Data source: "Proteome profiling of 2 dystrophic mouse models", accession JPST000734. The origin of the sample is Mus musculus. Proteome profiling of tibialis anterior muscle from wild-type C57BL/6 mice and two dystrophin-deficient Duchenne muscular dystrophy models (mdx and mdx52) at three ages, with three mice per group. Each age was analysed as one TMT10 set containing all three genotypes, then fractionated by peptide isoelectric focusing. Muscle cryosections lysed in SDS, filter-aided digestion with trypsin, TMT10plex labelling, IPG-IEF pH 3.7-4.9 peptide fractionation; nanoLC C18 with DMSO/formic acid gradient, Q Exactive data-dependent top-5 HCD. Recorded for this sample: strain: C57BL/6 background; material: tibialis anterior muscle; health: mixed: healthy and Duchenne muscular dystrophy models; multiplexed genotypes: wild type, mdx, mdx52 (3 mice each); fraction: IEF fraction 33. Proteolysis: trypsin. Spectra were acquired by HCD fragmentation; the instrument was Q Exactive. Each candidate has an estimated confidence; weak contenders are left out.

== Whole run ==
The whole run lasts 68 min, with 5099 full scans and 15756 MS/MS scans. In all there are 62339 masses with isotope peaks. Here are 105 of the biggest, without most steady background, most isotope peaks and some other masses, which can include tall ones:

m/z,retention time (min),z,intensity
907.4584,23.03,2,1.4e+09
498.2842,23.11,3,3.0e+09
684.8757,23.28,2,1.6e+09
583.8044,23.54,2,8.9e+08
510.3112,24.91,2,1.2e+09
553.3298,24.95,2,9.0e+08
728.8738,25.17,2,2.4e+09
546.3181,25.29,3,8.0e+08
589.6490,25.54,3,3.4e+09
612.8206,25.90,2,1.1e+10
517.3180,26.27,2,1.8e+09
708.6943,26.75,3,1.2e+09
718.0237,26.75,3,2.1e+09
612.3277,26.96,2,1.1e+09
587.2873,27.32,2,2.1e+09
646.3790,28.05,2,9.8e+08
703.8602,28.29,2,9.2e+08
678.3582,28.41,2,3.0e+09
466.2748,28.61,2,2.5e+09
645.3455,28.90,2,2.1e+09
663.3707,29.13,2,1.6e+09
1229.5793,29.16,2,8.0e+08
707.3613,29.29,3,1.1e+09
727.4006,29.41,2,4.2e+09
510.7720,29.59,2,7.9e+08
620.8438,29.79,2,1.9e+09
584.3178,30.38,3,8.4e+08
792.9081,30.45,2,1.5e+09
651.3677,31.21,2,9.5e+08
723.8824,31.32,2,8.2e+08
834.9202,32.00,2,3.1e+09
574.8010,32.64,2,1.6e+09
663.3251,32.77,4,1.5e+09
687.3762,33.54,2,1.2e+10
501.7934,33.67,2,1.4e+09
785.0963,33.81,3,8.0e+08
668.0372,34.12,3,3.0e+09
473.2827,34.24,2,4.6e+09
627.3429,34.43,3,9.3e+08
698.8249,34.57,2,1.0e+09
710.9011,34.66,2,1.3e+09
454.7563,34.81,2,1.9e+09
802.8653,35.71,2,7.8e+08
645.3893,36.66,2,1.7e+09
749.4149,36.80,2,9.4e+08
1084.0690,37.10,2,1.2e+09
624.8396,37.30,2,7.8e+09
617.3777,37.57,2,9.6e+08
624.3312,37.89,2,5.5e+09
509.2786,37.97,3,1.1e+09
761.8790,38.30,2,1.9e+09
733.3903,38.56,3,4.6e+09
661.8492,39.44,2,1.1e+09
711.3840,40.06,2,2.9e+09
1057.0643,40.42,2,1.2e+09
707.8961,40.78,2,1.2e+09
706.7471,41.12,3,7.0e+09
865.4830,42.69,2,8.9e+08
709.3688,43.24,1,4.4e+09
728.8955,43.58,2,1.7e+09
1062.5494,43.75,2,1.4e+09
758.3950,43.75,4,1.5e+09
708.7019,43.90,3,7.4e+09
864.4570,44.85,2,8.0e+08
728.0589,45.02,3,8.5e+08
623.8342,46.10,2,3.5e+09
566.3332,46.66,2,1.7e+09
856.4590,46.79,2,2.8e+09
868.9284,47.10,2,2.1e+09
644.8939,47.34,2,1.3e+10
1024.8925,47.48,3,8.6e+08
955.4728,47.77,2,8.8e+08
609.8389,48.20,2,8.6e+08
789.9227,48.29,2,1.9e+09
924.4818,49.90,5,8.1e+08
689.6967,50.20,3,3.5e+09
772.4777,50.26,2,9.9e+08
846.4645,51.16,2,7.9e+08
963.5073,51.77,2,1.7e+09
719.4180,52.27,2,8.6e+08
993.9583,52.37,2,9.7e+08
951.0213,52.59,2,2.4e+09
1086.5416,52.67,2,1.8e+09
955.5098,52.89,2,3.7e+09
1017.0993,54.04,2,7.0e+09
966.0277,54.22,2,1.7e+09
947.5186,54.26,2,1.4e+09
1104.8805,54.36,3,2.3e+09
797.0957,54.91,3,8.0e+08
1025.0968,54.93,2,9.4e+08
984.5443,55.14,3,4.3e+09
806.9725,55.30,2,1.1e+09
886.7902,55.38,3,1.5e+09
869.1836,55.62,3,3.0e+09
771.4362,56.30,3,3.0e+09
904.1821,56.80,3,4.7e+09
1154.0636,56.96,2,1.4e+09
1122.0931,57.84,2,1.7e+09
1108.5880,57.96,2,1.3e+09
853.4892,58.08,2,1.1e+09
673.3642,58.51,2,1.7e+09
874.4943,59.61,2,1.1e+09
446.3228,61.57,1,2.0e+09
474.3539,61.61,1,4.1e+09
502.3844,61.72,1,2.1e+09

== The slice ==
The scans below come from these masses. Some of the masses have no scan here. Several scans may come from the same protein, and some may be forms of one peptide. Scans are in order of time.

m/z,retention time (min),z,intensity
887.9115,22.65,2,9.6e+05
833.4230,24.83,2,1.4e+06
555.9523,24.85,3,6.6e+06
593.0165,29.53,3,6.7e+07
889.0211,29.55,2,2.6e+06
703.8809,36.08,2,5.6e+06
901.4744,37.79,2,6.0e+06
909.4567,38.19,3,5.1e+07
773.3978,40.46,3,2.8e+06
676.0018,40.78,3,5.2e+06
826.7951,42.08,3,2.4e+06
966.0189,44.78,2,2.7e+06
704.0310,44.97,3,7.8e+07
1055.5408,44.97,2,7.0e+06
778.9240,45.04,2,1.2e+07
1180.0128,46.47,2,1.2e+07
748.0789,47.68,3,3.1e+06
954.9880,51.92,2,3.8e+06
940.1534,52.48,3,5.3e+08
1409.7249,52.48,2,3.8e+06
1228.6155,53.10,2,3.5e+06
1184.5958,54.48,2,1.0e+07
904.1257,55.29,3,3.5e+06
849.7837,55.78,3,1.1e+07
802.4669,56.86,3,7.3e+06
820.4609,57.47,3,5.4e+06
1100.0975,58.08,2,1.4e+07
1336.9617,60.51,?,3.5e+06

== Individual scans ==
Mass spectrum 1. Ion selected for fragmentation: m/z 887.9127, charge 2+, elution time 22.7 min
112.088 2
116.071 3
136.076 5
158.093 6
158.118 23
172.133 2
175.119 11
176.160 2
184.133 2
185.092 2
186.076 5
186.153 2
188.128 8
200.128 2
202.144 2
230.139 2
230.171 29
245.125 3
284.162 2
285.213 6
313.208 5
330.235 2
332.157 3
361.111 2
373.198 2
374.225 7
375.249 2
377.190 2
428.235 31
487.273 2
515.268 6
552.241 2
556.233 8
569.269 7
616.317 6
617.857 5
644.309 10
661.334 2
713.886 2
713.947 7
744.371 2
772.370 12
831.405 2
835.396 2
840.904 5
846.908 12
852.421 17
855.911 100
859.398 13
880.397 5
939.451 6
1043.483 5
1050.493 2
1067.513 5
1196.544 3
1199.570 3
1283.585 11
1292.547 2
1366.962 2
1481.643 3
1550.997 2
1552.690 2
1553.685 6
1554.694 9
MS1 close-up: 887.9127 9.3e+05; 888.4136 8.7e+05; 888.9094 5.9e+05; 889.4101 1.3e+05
First choice: (tmt)-M(ox)DSEQSPSVGYSSR (0.99)
From: Endoribonuclease Dicer (Dicer1, Q8R418)
Fragment matches:
ion	m/z
imm. R-NH3	112.088
imm. Y	136.076
y1-NH3	158.093
y1	175.119
whole tag	230.171
y2-NH3	245.125
y3-NH3	332.157
b2-CH4SO	428.235
b3-CH4SO	515.268
y5-NH3	552.241
y5	569.269
b4-CH4SO	644.309
b5-CH4SO	772.370
y8-NH3	835.396
y8	852.421
precursor-CH4SO++	855.911
b6-CH4SO	859.398
y9	939.451
b8-CH4SO	1043.483
y10-NH3	1050.493
y10	1067.513
y11	1196.544
b10-CH4SO	1199.570
y12	1283.585

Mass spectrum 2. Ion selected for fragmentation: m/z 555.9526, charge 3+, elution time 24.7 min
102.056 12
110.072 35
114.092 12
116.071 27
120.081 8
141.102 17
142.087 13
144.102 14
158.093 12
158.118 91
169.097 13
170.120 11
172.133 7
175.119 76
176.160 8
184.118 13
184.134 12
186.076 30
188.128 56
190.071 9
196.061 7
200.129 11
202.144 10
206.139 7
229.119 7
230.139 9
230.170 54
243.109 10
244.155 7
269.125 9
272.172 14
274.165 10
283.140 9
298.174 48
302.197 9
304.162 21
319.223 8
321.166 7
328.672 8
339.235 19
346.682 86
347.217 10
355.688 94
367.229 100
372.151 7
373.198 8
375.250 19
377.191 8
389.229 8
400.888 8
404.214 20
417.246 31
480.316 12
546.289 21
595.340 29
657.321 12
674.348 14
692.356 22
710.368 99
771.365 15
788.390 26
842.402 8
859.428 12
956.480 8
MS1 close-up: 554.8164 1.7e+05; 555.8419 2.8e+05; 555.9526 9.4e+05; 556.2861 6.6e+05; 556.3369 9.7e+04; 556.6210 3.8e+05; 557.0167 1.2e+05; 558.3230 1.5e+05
First choice: (tmt)-HLDDPANQEIER (0.99)
From: Aconitate hydratase, mitochondrial (Aco2, Q99KI0)
Fragment matches:
ion	m/z
imm. E	102.056
imm. H	110.072
internal PA-CO	141.102
y1-NH3	158.093
internal PA	169.097
y1	175.119
b1++	184.118
internal LD	229.119
whole tag	230.170
internal NQ	243.109
internal PAN	283.140
b3++	298.174
y2	304.162
y5-H2O++	328.672
a1	339.235
b4-H2O++	346.682
b4++	355.688
b1	367.229
internal NQE	372.151
b5++	404.214
y3	417.246
b2	480.316
y4	546.289
b3	595.340
y5-NH3	657.321
y5	674.348
b4-H2O	692.356
b4	710.368
y6-NH3	771.365
y6	788.390
y7-NH3	842.402
y7	859.428
y8	956.480

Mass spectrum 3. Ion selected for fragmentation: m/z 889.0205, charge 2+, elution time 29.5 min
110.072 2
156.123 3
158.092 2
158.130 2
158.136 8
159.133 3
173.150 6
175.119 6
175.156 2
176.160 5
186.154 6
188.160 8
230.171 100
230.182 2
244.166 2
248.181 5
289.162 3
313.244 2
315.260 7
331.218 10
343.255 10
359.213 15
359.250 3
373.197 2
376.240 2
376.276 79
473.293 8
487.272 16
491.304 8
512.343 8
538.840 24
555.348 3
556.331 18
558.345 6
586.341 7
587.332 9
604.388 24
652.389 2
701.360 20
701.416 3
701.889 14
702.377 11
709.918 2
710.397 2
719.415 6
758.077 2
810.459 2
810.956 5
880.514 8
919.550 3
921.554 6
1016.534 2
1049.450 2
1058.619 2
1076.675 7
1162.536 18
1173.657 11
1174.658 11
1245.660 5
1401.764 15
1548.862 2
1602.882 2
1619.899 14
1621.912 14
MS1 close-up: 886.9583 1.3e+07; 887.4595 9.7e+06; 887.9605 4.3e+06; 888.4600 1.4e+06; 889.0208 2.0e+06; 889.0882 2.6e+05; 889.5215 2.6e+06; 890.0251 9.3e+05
First choice: (tmt)-EQVDK(tmt)DLDK(tmt) (0.99)
From: Exopolyphosphatase PRUNE1 (Prune1, Q8BIW1)
Fragment matches:
ion	m/z
whole tag	230.171
a1	331.218
b1	359.213
y1-NH3	359.250
y1	376.276
y2-H2O	473.293
b2	487.272
y2	491.304
y5++	538.840
a3	558.345
b3	586.341
b6++	587.332
y3	604.388
y8++	709.918
y4	719.415
precursor-NH3++	880.514
b5	1058.619
y5	1076.675
b6	1173.657
b6 13C	1174.658
b8	1401.764

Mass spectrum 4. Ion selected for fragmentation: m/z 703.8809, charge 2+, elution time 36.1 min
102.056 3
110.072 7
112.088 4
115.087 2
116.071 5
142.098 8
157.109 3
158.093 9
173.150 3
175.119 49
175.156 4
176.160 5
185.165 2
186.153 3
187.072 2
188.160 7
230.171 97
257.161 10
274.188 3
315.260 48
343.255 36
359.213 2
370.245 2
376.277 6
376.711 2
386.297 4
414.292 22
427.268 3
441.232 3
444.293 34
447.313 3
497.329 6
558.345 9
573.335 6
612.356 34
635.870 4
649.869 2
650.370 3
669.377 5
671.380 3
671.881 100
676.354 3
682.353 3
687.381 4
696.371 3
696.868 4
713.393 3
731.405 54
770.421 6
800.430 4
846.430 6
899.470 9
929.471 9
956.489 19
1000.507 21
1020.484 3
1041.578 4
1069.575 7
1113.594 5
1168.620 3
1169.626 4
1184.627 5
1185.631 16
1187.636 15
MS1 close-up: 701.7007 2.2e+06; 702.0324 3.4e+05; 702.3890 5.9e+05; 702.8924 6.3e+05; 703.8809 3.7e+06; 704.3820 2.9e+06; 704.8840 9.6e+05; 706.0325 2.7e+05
First choice: (tmt)-IAM(ox)DGTEGLVR (0.99)
From: ATP synthase F(1) complex catalytic subunit beta, mitochondrial (Atp5f1b, P56480)
Fragment matches:
ion	m/z
imm. E	102.056
imm. R-NH3	112.088
y1-H2O	157.109
y1-NH3	158.093
y1	175.119
whole tag	230.171
y2-NH3	257.161
y2	274.188
a1	315.260
b1	343.255
y3-NH3	370.245
a2	386.297
b2	414.292
y4-NH3	427.268
y4	444.293
b3-CH4SO	497.329
y5	573.335
b4-CH4SO	612.356
b5-CH4SO	669.377
precursor-CH4SO++	671.881
b4	676.354
y7-H2O	713.393
y7	731.405
b6-CH4SO	770.421
y8	846.430
b7-CH4SO	899.470
y9-CH4SO	929.471
b8-CH4SO	956.489
y10-CH4SO	1000.507
b8	1020.484
b9-CH4SO	1069.575

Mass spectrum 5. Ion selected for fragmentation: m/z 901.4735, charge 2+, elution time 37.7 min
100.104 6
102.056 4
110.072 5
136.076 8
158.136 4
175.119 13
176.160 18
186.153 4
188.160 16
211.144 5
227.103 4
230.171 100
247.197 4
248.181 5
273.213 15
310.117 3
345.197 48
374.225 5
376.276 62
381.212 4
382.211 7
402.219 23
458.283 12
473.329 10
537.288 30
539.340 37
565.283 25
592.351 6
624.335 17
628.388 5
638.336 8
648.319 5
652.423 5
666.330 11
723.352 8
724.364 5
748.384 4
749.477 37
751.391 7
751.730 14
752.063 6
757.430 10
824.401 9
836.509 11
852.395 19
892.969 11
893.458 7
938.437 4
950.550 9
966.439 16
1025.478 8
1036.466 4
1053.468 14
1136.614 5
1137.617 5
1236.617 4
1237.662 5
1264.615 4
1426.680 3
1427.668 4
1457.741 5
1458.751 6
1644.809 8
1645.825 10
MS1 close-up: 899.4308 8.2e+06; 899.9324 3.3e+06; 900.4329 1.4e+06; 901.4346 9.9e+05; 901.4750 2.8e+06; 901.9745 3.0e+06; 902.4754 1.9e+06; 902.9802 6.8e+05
First choice: (tmt)-DGYTGENSPLYK(tmt) (0.99)
From: Chitinase-like protein 3 (Chil3, O35744)
Fragment matches:
ion	m/z
imm. E	102.056
imm. Y	136.076
internal PL	211.144
whole tag	230.171
b1	345.197
a2	374.225
y1	376.276
b2	402.219
a3	537.288
y2	539.340
b3	565.283
a4	638.336
b4-H2O	648.319
y3	652.423
b4	666.330
b5	723.352
y4	749.477
a6	824.401
y5	836.509
b6	852.395
a7	938.437
y6	950.550
b7	966.439
a8	1025.478
b8	1053.468
y8	1136.614
y8 13C	1137.617
y9	1237.662
b11	1426.680
y11	1457.741
y11 13C	1458.751

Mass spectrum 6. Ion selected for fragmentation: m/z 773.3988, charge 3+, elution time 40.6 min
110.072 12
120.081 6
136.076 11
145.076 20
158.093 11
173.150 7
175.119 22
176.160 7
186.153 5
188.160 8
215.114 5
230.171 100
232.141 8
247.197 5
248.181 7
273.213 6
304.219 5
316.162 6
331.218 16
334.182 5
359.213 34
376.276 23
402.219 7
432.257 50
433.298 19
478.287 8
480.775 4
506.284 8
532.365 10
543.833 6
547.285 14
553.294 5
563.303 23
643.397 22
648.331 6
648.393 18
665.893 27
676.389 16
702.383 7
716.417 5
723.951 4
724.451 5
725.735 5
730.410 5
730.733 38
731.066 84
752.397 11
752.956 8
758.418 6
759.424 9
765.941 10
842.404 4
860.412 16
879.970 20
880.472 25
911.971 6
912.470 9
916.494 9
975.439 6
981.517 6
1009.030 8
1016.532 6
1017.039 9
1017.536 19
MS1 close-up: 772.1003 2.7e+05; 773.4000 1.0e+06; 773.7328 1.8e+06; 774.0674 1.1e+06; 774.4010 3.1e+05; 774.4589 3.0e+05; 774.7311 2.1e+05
First choice: (tmt)-EFGIM(ox)VK(tmt)DEM(ox)TDVTGR (0.99)
From: Protein argonaute-2 (Ago2, Q8CJG0)
Fragment matches:
ion	m/z
imm. F	120.081
y1-NH3	158.093
y1	175.119
y2-NH3	215.114
whole tag	230.171
y2	232.141
y3-NH3	316.162
a1	331.218
b1	359.213
y4	432.257
a2	478.287
b2	506.284
y5	547.285
b3	563.303
y6	648.331
a4	648.393
b4	676.389
b5-CH4SO	759.424
y8-CH4SO	860.412
y9-CH4SO	975.439

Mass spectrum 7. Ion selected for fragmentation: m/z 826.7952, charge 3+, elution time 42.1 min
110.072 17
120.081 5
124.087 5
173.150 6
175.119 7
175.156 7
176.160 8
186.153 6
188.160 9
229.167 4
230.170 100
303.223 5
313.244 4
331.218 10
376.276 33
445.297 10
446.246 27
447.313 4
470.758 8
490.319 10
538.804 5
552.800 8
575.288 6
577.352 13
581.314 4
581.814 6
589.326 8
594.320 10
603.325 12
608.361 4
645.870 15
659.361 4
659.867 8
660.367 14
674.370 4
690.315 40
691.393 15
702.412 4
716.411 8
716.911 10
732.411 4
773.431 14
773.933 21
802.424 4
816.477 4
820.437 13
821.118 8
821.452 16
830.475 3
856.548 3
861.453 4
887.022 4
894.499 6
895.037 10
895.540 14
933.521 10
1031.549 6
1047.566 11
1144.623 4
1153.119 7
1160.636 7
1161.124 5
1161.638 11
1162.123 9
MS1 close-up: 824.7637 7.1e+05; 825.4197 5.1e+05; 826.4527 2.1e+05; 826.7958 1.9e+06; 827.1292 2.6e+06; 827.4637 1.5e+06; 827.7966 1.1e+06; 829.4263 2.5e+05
First choice: (tmt)-TDEDGK(tmt)TILNLENSNK(tmt) (0.99)
From: Cell division cycle and apoptosis regulator protein 1 (Ccar1, Q8CH18)
Fragment matches:
ion	m/z
whole tag	230.170
a1	303.223
b1	331.218
y1	376.276
b2	446.246
y2	490.319
b6++	552.800
b3	575.288
y3	577.352
b7-H2O++	594.320
b7++	603.325
internal EDGK(tmt)	659.361
b8++	659.867
y4-NH3	674.370
b4	690.315
y4	691.393
b9++	716.411
b9++ 13C	716.911
b10++	773.431
b10++ 13C	773.933
y5-H2O	802.424
y5	820.437
precursor-NH3+++	821.118
b11-NH3++	821.452
b12++	894.499
y12++	895.037
y12++ 13C	895.540
y6	933.521
y7	1047.566

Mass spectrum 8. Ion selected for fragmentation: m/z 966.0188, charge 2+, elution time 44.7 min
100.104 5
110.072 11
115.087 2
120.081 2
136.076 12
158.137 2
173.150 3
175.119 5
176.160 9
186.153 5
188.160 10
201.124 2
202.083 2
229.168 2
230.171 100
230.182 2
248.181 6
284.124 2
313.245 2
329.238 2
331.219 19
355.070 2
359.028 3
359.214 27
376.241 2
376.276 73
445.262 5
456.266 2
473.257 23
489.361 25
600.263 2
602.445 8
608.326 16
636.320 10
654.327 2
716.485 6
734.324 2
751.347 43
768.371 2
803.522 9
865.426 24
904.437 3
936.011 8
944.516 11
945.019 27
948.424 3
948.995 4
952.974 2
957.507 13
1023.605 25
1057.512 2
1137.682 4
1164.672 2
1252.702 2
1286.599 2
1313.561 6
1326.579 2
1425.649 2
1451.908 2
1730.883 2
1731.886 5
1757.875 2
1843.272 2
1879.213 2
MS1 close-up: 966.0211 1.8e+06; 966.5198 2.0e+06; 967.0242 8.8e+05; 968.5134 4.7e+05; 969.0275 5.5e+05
First choice: (tmt)-ENYDRGYSNLLK(tmt) as its M+1 isotope (0.90)
From: Probable ATP-dependent RNA helicase DDX5 (Ddx5, Q61656)
Fragment matches:
ion	m/z
imm. Y	136.076
internal SN	202.083
whole tag	230.171
a1	331.219
b1	359.214
y1	376.276
a2	445.262
b2	473.257
y2	489.361
y3	602.445
a3	608.326
b3	636.320
y4	716.485
b4-NH3	734.324
b4	751.347
y5	803.522
y7	1023.605

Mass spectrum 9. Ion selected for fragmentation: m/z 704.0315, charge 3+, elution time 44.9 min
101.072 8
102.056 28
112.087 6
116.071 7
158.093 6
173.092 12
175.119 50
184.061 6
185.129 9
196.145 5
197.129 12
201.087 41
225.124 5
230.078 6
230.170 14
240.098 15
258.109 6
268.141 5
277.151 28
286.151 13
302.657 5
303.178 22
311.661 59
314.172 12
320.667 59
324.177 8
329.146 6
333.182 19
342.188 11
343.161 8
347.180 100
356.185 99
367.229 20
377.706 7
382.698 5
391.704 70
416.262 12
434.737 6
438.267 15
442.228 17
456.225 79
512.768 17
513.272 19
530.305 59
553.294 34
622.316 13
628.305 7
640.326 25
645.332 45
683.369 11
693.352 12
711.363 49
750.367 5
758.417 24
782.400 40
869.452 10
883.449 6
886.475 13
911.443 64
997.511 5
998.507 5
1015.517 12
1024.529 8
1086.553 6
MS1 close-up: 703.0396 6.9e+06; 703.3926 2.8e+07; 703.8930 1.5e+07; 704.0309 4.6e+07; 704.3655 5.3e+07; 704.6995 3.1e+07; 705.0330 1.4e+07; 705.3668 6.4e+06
First choice: (tmt)-HADSAAELAEQIDNLQR (0.99)
From: Myosin-3 (Myh3, P13541)
Fragment matches:
ion	m/z
imm. Q	101.072
imm. E	102.056
imm. R-NH3	112.087
y1-NH3	158.093
internal AE-CO	173.092
y1	175.119
internal LA	185.129
internal AE	201.087
internal DN	230.078
whole tag	230.170
internal EQ-H2O	240.098
internal EQ	258.109
b3++	277.151
y2-NH3	286.151
y2	303.178
b4-H2O++	311.661
internal AEL	314.172
b4++	320.667
internal AEQ	329.146
internal IDN	343.161
b5-H2O++	347.180
b5++	356.185
b1	367.229
b6-H2O++	382.698
b6++	391.704
y3	416.262
y7-H2O++	434.737
b2	438.267
internal LAEQ	442.228
b7++	456.225
b8++	512.768
b8++ 13C	513.272
y4	530.305
b3	553.294
b4-H2O	622.316
y5-NH3	628.305
b4	640.326
y5	645.332
a5	683.369
b5-H2O	693.352
b5	711.363
y6	758.417
b6	782.400
y7-NH3	869.452
a7	883.449
y7	886.475
b7	911.443
y8-H2O	997.511
y8-H2O 13C	998.507
y8	1015.517
b8	1024.529
y9	1086.553

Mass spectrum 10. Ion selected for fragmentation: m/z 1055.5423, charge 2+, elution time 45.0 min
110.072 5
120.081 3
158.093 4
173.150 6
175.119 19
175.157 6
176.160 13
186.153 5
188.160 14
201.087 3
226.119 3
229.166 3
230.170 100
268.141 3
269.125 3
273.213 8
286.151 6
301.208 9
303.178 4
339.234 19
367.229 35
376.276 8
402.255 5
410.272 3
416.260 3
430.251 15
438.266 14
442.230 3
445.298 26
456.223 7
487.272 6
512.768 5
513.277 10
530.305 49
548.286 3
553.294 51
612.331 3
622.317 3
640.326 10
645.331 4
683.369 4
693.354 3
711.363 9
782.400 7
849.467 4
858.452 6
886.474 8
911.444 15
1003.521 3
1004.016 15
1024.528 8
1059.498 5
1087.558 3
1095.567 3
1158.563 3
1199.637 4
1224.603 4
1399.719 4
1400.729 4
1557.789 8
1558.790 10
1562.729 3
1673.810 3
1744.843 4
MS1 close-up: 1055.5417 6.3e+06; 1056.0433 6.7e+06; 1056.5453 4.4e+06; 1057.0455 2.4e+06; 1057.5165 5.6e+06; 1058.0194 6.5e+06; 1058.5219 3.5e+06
The same neutral mass as scan 9, at another charge and at about the same time. Shared peaks include that scan's b8, b8++, y1, y2, y3, y4, y5 and y7.
First choice: (tmt)-HADSAAELAEQIDNLQR (0.99)
From: Myosin-3 (Myh3, P13541)
Fragment matches:
ion	m/z
imm. H	110.072
y1-NH3	158.093
y1	175.119
internal AE	201.087
whole tag	230.170
y2-NH3	286.151
y2	303.178
a1	339.234
b1	367.229
a2	410.272
y3	416.260
b2	438.266
internal LAEQ	442.230
b8++	512.768
y4-NH3	513.277
y4	530.305
b9++	548.286
b3	553.294
a4	612.331
b4-H2O	622.317
b4	640.326
y5	645.331
a5	683.369
b5-H2O	693.354
b5	711.363
b6	782.400
y7	886.474
b7	911.444
b8	1024.528
b9	1095.567
y10	1199.637
b10	1224.603
y12	1399.719
y12 13C	1400.729
y14	1557.789
y14 13C	1558.790

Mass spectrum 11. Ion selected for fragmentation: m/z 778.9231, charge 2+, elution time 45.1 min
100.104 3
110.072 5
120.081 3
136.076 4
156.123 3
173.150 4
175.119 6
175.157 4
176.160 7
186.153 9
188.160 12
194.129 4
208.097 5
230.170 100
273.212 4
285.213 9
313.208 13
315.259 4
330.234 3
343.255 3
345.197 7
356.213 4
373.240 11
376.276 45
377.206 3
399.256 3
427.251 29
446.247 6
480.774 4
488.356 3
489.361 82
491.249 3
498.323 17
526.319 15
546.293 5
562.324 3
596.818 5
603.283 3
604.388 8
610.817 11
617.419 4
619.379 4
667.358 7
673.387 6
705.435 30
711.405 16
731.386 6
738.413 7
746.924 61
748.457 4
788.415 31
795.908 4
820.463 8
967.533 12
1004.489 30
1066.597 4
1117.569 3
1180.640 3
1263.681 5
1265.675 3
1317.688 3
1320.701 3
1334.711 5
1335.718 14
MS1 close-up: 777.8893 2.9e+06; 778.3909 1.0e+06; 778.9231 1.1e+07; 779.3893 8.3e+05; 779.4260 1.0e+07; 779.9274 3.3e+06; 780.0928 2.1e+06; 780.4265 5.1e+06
First choice: (tmt)-M(ox)NVFDTDLK(tmt) (0.99)
From: Sarcoplasmic/endoplasmic reticulum calcium ATPase 3 (Atp2a3, Q64518)
Fragment matches:
ion	m/z
imm. F	120.081
whole tag	230.170
y1	376.276
b1	377.206
b2-CH4SO	427.251
y2	489.361
b2	491.249
b3-CH4SO	526.319
a3	562.324
y3	604.388
b4-CH4SO	673.387
y4	705.435
precursor-CH4SO++	746.924
b5-CH4SO	788.415
y5	820.463
y6	967.533
b7-CH4SO	1004.489
y7	1066.597
b8-CH4SO	1117.569
y8	1180.640

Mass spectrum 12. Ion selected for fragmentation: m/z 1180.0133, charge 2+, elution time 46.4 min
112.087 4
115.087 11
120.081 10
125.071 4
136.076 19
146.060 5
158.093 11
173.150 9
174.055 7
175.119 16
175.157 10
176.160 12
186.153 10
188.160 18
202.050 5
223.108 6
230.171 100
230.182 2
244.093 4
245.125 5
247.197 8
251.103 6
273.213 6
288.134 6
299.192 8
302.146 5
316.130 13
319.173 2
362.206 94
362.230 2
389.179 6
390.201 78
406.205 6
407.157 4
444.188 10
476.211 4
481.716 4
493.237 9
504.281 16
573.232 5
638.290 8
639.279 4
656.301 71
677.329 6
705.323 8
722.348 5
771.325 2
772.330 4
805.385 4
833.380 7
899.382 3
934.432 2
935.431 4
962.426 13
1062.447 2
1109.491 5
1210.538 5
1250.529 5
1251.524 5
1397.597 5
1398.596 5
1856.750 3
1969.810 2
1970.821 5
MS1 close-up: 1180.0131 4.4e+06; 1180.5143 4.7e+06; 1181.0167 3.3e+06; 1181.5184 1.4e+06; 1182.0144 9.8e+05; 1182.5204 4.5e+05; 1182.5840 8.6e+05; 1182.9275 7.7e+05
First choice: (tmt)-C(cam)PW(diox)QEFTSYQDYSSGSR (0.90)
From: Myozenin-3 (Myoz3, Q8R4E4)
Fragment matches:
ion	m/z
imm. R-NH3	112.087
imm. F	120.081
imm. Y	136.076
y1-NH3	158.093
y1	175.119
internal SY-CO	223.108
whole tag	230.171
internal QD	244.093
y2-NH3	245.125
internal SY	251.103
internal PW(diox)-CO	288.134
y3-NH3	302.146
internal PW(diox)	316.130
y3	319.173
a1	362.206
y4-NH3	389.179
b1	390.201
y4	406.205
internal YQD	407.157
internal PW(diox)Q	444.188
y5-NH3	476.211
y5	493.237
internal PW(diox)QE	573.232
y6-H2O	638.290
y6-NH3	639.279
y6	656.301
a3	677.329
b3	705.323
y7	771.325
a4	805.385
b4	833.380
y8	899.382
a5	934.432
b5	962.426
y9	1062.447
b6	1109.491
b7	1210.538
y11	1250.529
y11 13C	1251.524
y12	1397.597
y12 13C	1398.596
y16	1969.810

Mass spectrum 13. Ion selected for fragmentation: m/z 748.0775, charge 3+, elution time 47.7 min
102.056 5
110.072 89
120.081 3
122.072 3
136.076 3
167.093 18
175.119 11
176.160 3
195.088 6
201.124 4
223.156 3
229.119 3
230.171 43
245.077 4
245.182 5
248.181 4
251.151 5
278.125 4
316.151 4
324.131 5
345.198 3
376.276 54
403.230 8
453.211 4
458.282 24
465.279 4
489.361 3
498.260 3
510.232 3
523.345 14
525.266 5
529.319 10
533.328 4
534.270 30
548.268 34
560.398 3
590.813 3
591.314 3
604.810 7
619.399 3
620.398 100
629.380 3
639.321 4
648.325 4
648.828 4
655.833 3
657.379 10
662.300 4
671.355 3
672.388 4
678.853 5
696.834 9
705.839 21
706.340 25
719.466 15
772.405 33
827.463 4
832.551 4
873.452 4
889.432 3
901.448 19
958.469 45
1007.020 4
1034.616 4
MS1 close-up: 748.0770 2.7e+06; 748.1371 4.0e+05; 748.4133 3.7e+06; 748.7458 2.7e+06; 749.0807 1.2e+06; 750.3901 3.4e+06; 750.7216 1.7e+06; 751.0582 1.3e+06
First choice: (tmt)-K(succ)AQDEGHLSDIVPFK(tmt) (0.90)
From: Trifunctional enzyme subunit beta, mitochondrial (Hadhb, Q99JY0)
Fragment matches:
ion	m/z
imm. E	102.056
imm. H	110.072
imm. F	120.081
internal GH-CO	167.093
internal GH	195.088
internal LS	201.124
internal HL-CO	223.156
internal DI	229.119
whole tag	230.171
internal DE	245.077
internal HL	251.151
internal LSD	316.151
internal EGH	324.131
y1	376.276
internal HLSD	453.211
b1	458.282
y2	523.345
b2	529.319
b7++	548.268
b8++	604.810
y3	620.398
a3	629.380
b9-H2O++	639.321
b9++	648.325
b9++ 13C	648.828
b3	657.379
b10-H2O++	696.834
b10++	705.839
b10++ 13C	706.340
y4	719.466
b4	772.405
y5	832.551
a5	873.452
b5	901.448
b6	958.469
y7	1034.616

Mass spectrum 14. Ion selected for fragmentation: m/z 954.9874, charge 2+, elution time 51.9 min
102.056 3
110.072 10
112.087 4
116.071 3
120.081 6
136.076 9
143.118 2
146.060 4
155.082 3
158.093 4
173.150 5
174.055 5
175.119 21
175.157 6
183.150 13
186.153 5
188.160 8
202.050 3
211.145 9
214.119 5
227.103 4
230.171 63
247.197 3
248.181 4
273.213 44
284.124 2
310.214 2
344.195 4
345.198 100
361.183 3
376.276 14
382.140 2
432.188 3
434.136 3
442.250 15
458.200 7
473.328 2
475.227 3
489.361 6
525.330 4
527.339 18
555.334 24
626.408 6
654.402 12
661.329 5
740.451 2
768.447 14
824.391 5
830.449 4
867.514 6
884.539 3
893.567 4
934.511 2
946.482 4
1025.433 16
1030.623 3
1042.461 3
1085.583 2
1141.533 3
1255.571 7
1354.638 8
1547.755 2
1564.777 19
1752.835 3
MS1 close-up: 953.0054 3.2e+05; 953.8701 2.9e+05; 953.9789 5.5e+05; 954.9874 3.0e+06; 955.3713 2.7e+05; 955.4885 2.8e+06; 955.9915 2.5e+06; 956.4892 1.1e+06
First choice: (tmt)-DPIVNVW(diox)YSVNGER (0.90)
From: Eukaryotic translation initiation factor 3 subunit I (Eif3i, Q9QZD9)
Fragment matches:
ion	m/z
imm. E	102.056
imm. R-NH3	112.087
imm. Y	136.076
y1-NH3	158.093
y1	175.119
internal PI-CO	183.150
internal PI	211.145
internal VN	214.119
whole tag	230.171
internal PIV	310.214
b1	345.198
y3	361.183
internal W(diox)Y	382.140
internal NVW(diox)	432.188
b2	442.250
y4-NH3	458.200
y4	475.227
a3	527.339
b3	555.334
a4	626.408
b4	654.402
y6	661.329
a5	740.451
b5	768.447
y7	824.391
b6	867.514
precursor-NH3++	946.482
y8-NH3	1025.433
y8	1042.461
b7	1085.583
y9	1141.533
y10	1255.571
y11	1354.638
y13-NH3	1547.755
y13	1564.777

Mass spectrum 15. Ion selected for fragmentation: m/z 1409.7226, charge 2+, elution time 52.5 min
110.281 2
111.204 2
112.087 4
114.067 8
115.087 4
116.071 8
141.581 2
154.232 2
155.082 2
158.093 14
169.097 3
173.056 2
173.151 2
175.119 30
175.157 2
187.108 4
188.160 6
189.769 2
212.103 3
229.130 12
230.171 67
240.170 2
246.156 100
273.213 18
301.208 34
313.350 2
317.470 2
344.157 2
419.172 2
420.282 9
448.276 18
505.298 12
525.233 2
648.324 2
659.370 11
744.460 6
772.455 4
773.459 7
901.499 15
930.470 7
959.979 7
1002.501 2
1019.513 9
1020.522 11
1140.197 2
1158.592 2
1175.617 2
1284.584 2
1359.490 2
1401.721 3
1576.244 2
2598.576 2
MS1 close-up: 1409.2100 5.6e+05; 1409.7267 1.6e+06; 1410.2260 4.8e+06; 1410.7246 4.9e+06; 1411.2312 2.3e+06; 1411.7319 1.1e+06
First choice: (tmt)-AFGPGLEPTGC(cam)IVDRPAEFTIDAR (0.90)
From: Filamin-C (Flnc, Q8VHX6)
Fragment matches:
ion	m/z
imm. R-NH3	112.087
internal GP	155.082
y1-NH3	158.093
internal PA	169.097
y1	175.119
internal GPG	212.103
y2-NH3	229.130
whole tag	230.171
y2	246.156
a1	273.213
b1	301.208
y3-NH3	344.157
a2	420.282
b2	448.276
b3	505.298
b5	659.370
a6	744.460
b6	772.455
b7	901.499
y9	1019.513
y9 13C	1020.522
y10-NH3	1158.592
y10	1175.617

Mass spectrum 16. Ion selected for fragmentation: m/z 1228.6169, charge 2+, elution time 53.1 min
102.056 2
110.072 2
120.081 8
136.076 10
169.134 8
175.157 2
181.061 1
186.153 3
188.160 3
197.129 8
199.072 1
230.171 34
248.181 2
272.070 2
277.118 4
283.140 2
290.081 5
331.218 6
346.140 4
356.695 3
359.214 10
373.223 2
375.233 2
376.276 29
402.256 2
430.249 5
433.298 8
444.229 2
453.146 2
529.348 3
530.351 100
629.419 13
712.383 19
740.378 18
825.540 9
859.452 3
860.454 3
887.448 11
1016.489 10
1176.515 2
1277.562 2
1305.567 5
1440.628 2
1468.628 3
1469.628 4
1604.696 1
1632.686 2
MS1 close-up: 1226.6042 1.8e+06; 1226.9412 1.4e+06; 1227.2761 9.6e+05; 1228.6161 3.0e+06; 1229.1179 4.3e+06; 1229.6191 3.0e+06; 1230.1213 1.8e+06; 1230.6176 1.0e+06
First choice: (tmt)-EAGD(-h2o)GVFEC(cam)EYYPVVPGK(tmt) (0.85)
From: Filamin-C (Flnc, Q8VHX6)
Fragment matches:
ion	m/z
imm. E	102.056
imm. F	120.081
imm. Y	136.076
internal PV-CO	169.134
internal PV	197.129
whole tag	230.171
internal EC(cam)-H2O	272.070
internal FE	277.118
internal EC(cam)	290.081
a1	331.218
b1	359.214
y1	376.276
a2	402.256
b2	430.249
y2	433.298
internal C(cam)EY	453.146
y3	530.351
y4	629.419
a6	712.383
b6	740.378
y6	825.540
a7	859.452
a7 13C	860.454
b7	887.448
b8	1016.489
b9	1176.515
a10	1277.562
b10	1305.567
a11	1440.628
b11	1468.628
b11 13C	1469.628

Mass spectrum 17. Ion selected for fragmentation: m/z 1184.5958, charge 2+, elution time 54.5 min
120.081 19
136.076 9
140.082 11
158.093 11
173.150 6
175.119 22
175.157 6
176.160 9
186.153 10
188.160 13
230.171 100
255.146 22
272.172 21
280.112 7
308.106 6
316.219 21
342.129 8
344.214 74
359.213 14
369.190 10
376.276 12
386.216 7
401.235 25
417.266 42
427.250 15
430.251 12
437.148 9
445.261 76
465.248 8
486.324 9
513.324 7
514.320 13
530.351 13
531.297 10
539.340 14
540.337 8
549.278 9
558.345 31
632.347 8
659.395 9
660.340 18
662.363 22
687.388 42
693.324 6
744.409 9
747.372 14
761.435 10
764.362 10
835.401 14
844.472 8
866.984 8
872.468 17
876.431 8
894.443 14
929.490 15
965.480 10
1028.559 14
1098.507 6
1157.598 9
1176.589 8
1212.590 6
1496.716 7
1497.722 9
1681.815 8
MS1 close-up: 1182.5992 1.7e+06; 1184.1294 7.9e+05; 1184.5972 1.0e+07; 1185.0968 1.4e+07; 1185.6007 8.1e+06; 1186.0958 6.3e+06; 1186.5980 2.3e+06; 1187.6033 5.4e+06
First choice: (tmt)-NTIEGQGVEIC(cam)FELYNPR (0.99)
From: Large ribosomal subunit protein bL19m (Mrpl19, Q9D338)
Fragment matches:
ion	m/z
imm. F	120.081
imm. Y	136.076
y1-NH3	158.093
y1	175.119
whole tag	230.171
y2-NH3	255.146
y2	272.172
internal C(cam)F-CO	280.112
internal C(cam)F	308.106
a1	316.219
b1	344.214
y3-NH3	369.190
y3	386.216
a2	417.266
b2-H2O	427.250
internal C(cam)FE	437.148
b2	445.261
a3	530.351
b3-H2O	540.337
y4	549.278
b3	558.345
a4	659.395
y5	662.363
b4	687.388
b5	744.409
a6	844.472
b6	872.468
b7	929.490
b8	1028.559
y8	1098.507
b9	1157.598
y12	1496.716
y12 13C	1497.722
y14	1681.815

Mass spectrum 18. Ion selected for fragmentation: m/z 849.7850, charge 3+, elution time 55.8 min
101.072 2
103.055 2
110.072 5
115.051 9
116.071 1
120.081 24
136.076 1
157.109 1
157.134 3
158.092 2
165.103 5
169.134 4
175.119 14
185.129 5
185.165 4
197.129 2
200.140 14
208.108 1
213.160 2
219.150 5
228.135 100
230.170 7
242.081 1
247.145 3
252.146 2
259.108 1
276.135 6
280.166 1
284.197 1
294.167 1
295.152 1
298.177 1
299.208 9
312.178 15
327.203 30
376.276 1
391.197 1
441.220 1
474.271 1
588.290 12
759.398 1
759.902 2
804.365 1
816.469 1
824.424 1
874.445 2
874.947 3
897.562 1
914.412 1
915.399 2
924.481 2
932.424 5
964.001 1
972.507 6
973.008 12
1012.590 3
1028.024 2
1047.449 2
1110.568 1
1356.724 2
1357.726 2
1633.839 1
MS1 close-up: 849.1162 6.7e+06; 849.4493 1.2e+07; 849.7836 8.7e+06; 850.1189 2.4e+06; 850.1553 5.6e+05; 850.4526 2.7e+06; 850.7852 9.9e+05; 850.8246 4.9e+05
First choice: (tmt)-VFQPVTELK(tmt)DQTDFEHR (0.90)
From: ATP-dependent 6-phosphofructokinase, muscle type (Pfkm, P47857)
Fragment matches:
ion	m/z
imm. Q	101.072
imm. H	110.072
imm. F	120.081
y1-H2O	157.109
y1-NH3	158.092
y1	175.119
whole tag	230.170
internal PVT-H2O	280.166
y2-H2O	294.167
y2-NH3	295.152
internal PVT	298.177
y2	312.178
y3	441.220
y4	588.290
y10++	759.398
y10++ 13C	759.902
y6	804.365
y12++	874.445
y12++ 13C	874.947
internal PVTELK(tmt)	897.562
y7-H2O	914.412
y7-NH3	915.399
y7	932.424
y14-NH3++	964.001
y14++	972.507
y14++ 13C	973.008
y15-NH3++	1028.024
y8	1047.449

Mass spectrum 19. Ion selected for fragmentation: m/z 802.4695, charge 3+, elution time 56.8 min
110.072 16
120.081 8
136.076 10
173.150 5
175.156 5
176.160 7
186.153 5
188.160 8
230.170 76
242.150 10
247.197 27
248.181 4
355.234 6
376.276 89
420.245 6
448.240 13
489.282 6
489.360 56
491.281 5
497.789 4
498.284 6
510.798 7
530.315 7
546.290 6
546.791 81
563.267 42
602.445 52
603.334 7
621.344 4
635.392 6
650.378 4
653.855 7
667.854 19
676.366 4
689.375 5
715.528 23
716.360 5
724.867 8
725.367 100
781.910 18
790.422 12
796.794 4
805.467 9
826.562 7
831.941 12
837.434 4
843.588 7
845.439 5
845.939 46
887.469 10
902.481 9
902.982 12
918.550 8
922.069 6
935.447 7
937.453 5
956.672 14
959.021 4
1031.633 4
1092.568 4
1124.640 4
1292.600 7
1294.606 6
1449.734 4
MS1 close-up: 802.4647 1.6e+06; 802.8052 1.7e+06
First choice: (tmt)-W(diox)DGK(tmt)DLEDLQILIK(tmt) (0.90)
From: Aconitate hydratase, mitochondrial (Aco2, Q99KI0)
Fragment matches:
ion	m/z
whole tag	230.170
internal LQ	242.150
internal LQI	355.234
y1	376.276
a1	420.245
b1	448.240
b4++	489.282
y2	489.360
internal DGK(tmt)	530.315
b5++	546.791
b2	563.267
y3	602.445
b6++	603.334
b7++	667.854
y4	715.528
b8-H2O++	716.360
b8++	725.367
b9++	781.910
precursor-NH3+++	796.794
y5-NH3	826.562
y5	843.588
b10++	845.939
b11++	902.481
b11++ 13C	902.982
y12++	922.069
y6	956.672
b12++	959.021
b5	1092.568
b8	1449.734

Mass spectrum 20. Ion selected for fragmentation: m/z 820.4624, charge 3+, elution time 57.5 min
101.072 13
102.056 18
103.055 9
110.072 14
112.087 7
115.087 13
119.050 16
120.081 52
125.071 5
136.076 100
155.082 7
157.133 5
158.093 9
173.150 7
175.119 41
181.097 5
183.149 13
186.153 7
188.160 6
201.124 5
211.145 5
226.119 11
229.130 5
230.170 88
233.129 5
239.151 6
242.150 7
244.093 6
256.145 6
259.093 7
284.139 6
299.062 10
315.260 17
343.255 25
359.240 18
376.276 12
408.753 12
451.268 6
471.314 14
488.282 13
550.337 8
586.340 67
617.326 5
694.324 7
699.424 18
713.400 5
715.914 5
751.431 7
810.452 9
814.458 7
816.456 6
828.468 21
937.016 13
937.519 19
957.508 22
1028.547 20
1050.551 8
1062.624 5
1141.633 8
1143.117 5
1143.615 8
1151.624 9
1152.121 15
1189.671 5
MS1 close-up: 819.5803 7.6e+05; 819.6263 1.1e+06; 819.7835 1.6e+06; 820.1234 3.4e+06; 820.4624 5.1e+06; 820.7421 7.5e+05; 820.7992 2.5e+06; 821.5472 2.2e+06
First choice: (tmt)-LQDLEEALQQSK(tmt)EELAR as its M+1 isotope (0.99)
Fragment matches:
ion	m/z
imm. Q	101.072
imm. E	102.056
imm. R-NH3	112.087
y1-NH3	158.093
y1	175.119
y2-NH3	229.130
whole tag	230.170
a1	315.260
b1	343.255
y3	359.240
b2	471.314
y4	488.282
b3	586.340
y5	617.326
b4	699.424
y10++	715.914
y11++	751.431
b5-H2O	810.452
b5	828.468
y14++	937.016
y14++ 13C	937.519
b6	957.508
b7	1028.547
b8	1141.633
y8	1189.671

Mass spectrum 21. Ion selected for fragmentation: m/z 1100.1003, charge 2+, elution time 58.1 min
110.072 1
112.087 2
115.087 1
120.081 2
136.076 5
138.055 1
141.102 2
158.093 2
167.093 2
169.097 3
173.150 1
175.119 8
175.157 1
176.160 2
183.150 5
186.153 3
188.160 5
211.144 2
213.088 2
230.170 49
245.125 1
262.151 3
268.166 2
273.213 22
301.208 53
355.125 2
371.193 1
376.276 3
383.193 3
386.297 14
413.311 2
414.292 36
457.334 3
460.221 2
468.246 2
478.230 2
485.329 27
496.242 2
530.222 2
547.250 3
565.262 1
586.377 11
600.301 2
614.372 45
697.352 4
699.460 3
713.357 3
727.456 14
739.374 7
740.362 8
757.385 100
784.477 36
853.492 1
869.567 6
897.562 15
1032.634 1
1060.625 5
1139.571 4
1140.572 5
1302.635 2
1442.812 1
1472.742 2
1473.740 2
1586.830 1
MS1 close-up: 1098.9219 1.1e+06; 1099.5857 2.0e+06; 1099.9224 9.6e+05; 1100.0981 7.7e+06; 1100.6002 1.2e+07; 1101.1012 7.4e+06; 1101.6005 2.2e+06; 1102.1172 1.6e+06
First choice: (tmt)-AIAELGIYPAVDPLD(-h2o)STSR (0.65); alternatively (tmt)-AIAELGIYPAVDPLDS(-h2o)TSR (0.10); alternatively (tmt)-AIAELGIYPAVDPLDST(-h2o)SR (0.10)
From: ATP synthase F(1) complex catalytic subunit beta, mitochondrial (Atp5f1b, P56480)
Fragment matches for the first candidate:
ion	m/z
imm. R-NH3	112.087
imm. Y	136.076
internal PA-CO	141.102
y1-NH3	158.093
internal PA	169.097
y1	175.119
internal PL-CO	183.150
internal PL	211.144
internal DP	213.088
whole tag	230.170
y2-NH3	245.125
y2	262.151
internal PAV	268.166
a1	273.213
b1	301.208
internal AELG	371.193
internal PAVD	383.193
a2	386.297
b2	414.292
a3	457.334
b3	485.329
internal PLD(-h2o)ST	496.242
y5-NH3	530.222
y5	547.250
a4	586.377
b4	614.372
a5	699.460
b5	727.456
y7-H2O	739.374
y7-NH3	740.362
y7	757.385
b6	784.477
a7	869.567
b7	897.562
a8	1032.634
b8	1060.625
y11	1139.571
y11 13C	1140.572
y12	1302.635
b12	1442.812
y14	1472.742
y14 13C	1473.740

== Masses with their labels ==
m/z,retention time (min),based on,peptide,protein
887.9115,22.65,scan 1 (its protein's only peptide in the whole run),(tmt)-M(ox)DSEQSPSVGYSSR,Dicer1 (rests on one peptide)
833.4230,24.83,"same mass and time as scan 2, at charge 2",(tmt)-HLDDPANQEIER,Aco2
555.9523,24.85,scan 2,(tmt)-HLDDPANQEIER,Aco2
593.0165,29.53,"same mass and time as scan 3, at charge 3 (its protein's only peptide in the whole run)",(tmt)-EQVDK(tmt)DLDK(tmt),Prune1 (rests on one peptide)
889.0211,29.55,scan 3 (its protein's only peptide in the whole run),(tmt)-EQVDK(tmt)DLDK(tmt),Prune1 (rests on one peptide)
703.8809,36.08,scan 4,(tmt)-IAM(ox)DGTEGLVR,Atp5f1b
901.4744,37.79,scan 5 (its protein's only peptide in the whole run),(tmt)-DGYTGENSPLYK(tmt),Chil3 (rests on one peptide)
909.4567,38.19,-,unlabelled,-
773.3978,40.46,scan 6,(tmt)-EFGIM(ox)VK(tmt)DEM(ox)TDVTGR,Ago2
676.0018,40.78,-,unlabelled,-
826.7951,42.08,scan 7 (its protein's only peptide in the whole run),(tmt)-TDEDGK(tmt)TILNLENSNK(tmt),Ccar1 (rests on one peptide)
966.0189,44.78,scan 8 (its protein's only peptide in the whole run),(tmt)-ENYDRGYSNLLK(tmt) as its M+1 isotope,Ddx5 (rests on one peptide)
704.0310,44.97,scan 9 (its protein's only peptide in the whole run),(tmt)-HADSAAELAEQIDNLQR,Myh3 (rests on one peptide)
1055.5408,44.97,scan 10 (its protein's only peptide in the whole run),(tmt)-HADSAAELAEQIDNLQR,Myh3 (rests on one peptide)
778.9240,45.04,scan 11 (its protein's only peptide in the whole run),(tmt)-M(ox)NVFDTDLK(tmt),Atp2a3 (rests on one peptide)
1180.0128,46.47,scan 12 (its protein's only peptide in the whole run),(tmt)-C(cam)PW(diox)QEFTSYQDYSSGSR,Myoz3 (rests on one peptide)
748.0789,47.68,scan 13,(tmt)-K(succ)AQDEGHLSDIVPFK(tmt),Hadhb
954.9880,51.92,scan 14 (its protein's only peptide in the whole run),(tmt)-DPIVNVW(diox)YSVNGER,Eif3i (rests on one peptide)
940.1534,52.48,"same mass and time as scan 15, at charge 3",(tmt)-AFGPGLEPTGC(cam)IVDRPAEFTIDAR,Flnc
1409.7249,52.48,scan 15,(tmt)-AFGPGLEPTGC(cam)IVDRPAEFTIDAR,Flnc
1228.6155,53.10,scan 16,(tmt)-EAGD(-h2o)GVFEC(cam)EYYPVVPGK(tmt),Flnc
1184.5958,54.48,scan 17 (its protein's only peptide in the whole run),(tmt)-NTIEGQGVEIC(cam)FELYNPR,Mrpl19 (rests on one peptide)
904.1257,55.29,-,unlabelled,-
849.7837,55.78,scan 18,(tmt)-VFQPVTELK(tmt)DQTDFEHR,Pfkm
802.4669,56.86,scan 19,(tmt)-W(diox)DGK(tmt)DLEDLQILIK(tmt),Aco2
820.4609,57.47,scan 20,(tmt)-LQDLEEALQQSK(tmt)EELAR as its M+1 isotope,-
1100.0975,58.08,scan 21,(tmt)-AIAELGIYPAVDPLD(-h2o)STSR (site uncertain),Atp5f1b
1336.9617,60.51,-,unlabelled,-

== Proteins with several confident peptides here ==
- Scans 2 and 19: 2 peptides of Aconitate hydratase, mitochondrial (Aco2, Q99KI0). These scans cover residues 73-84 and 574-587 of its 780 residues.
- Scans 4 and 21: 2 peptides of ATP synthase F(1) complex catalytic subunit beta, mitochondrial (Atp5f1b, P56480). These scans cover residues 111-121 and 388-406 of its 529 residues.
- Scans 15 and 16: 2 peptides of Filamin-C (Flnc, Q8VHX6). These scans cover residues 528-545 and 673-696 of its 2726 residues.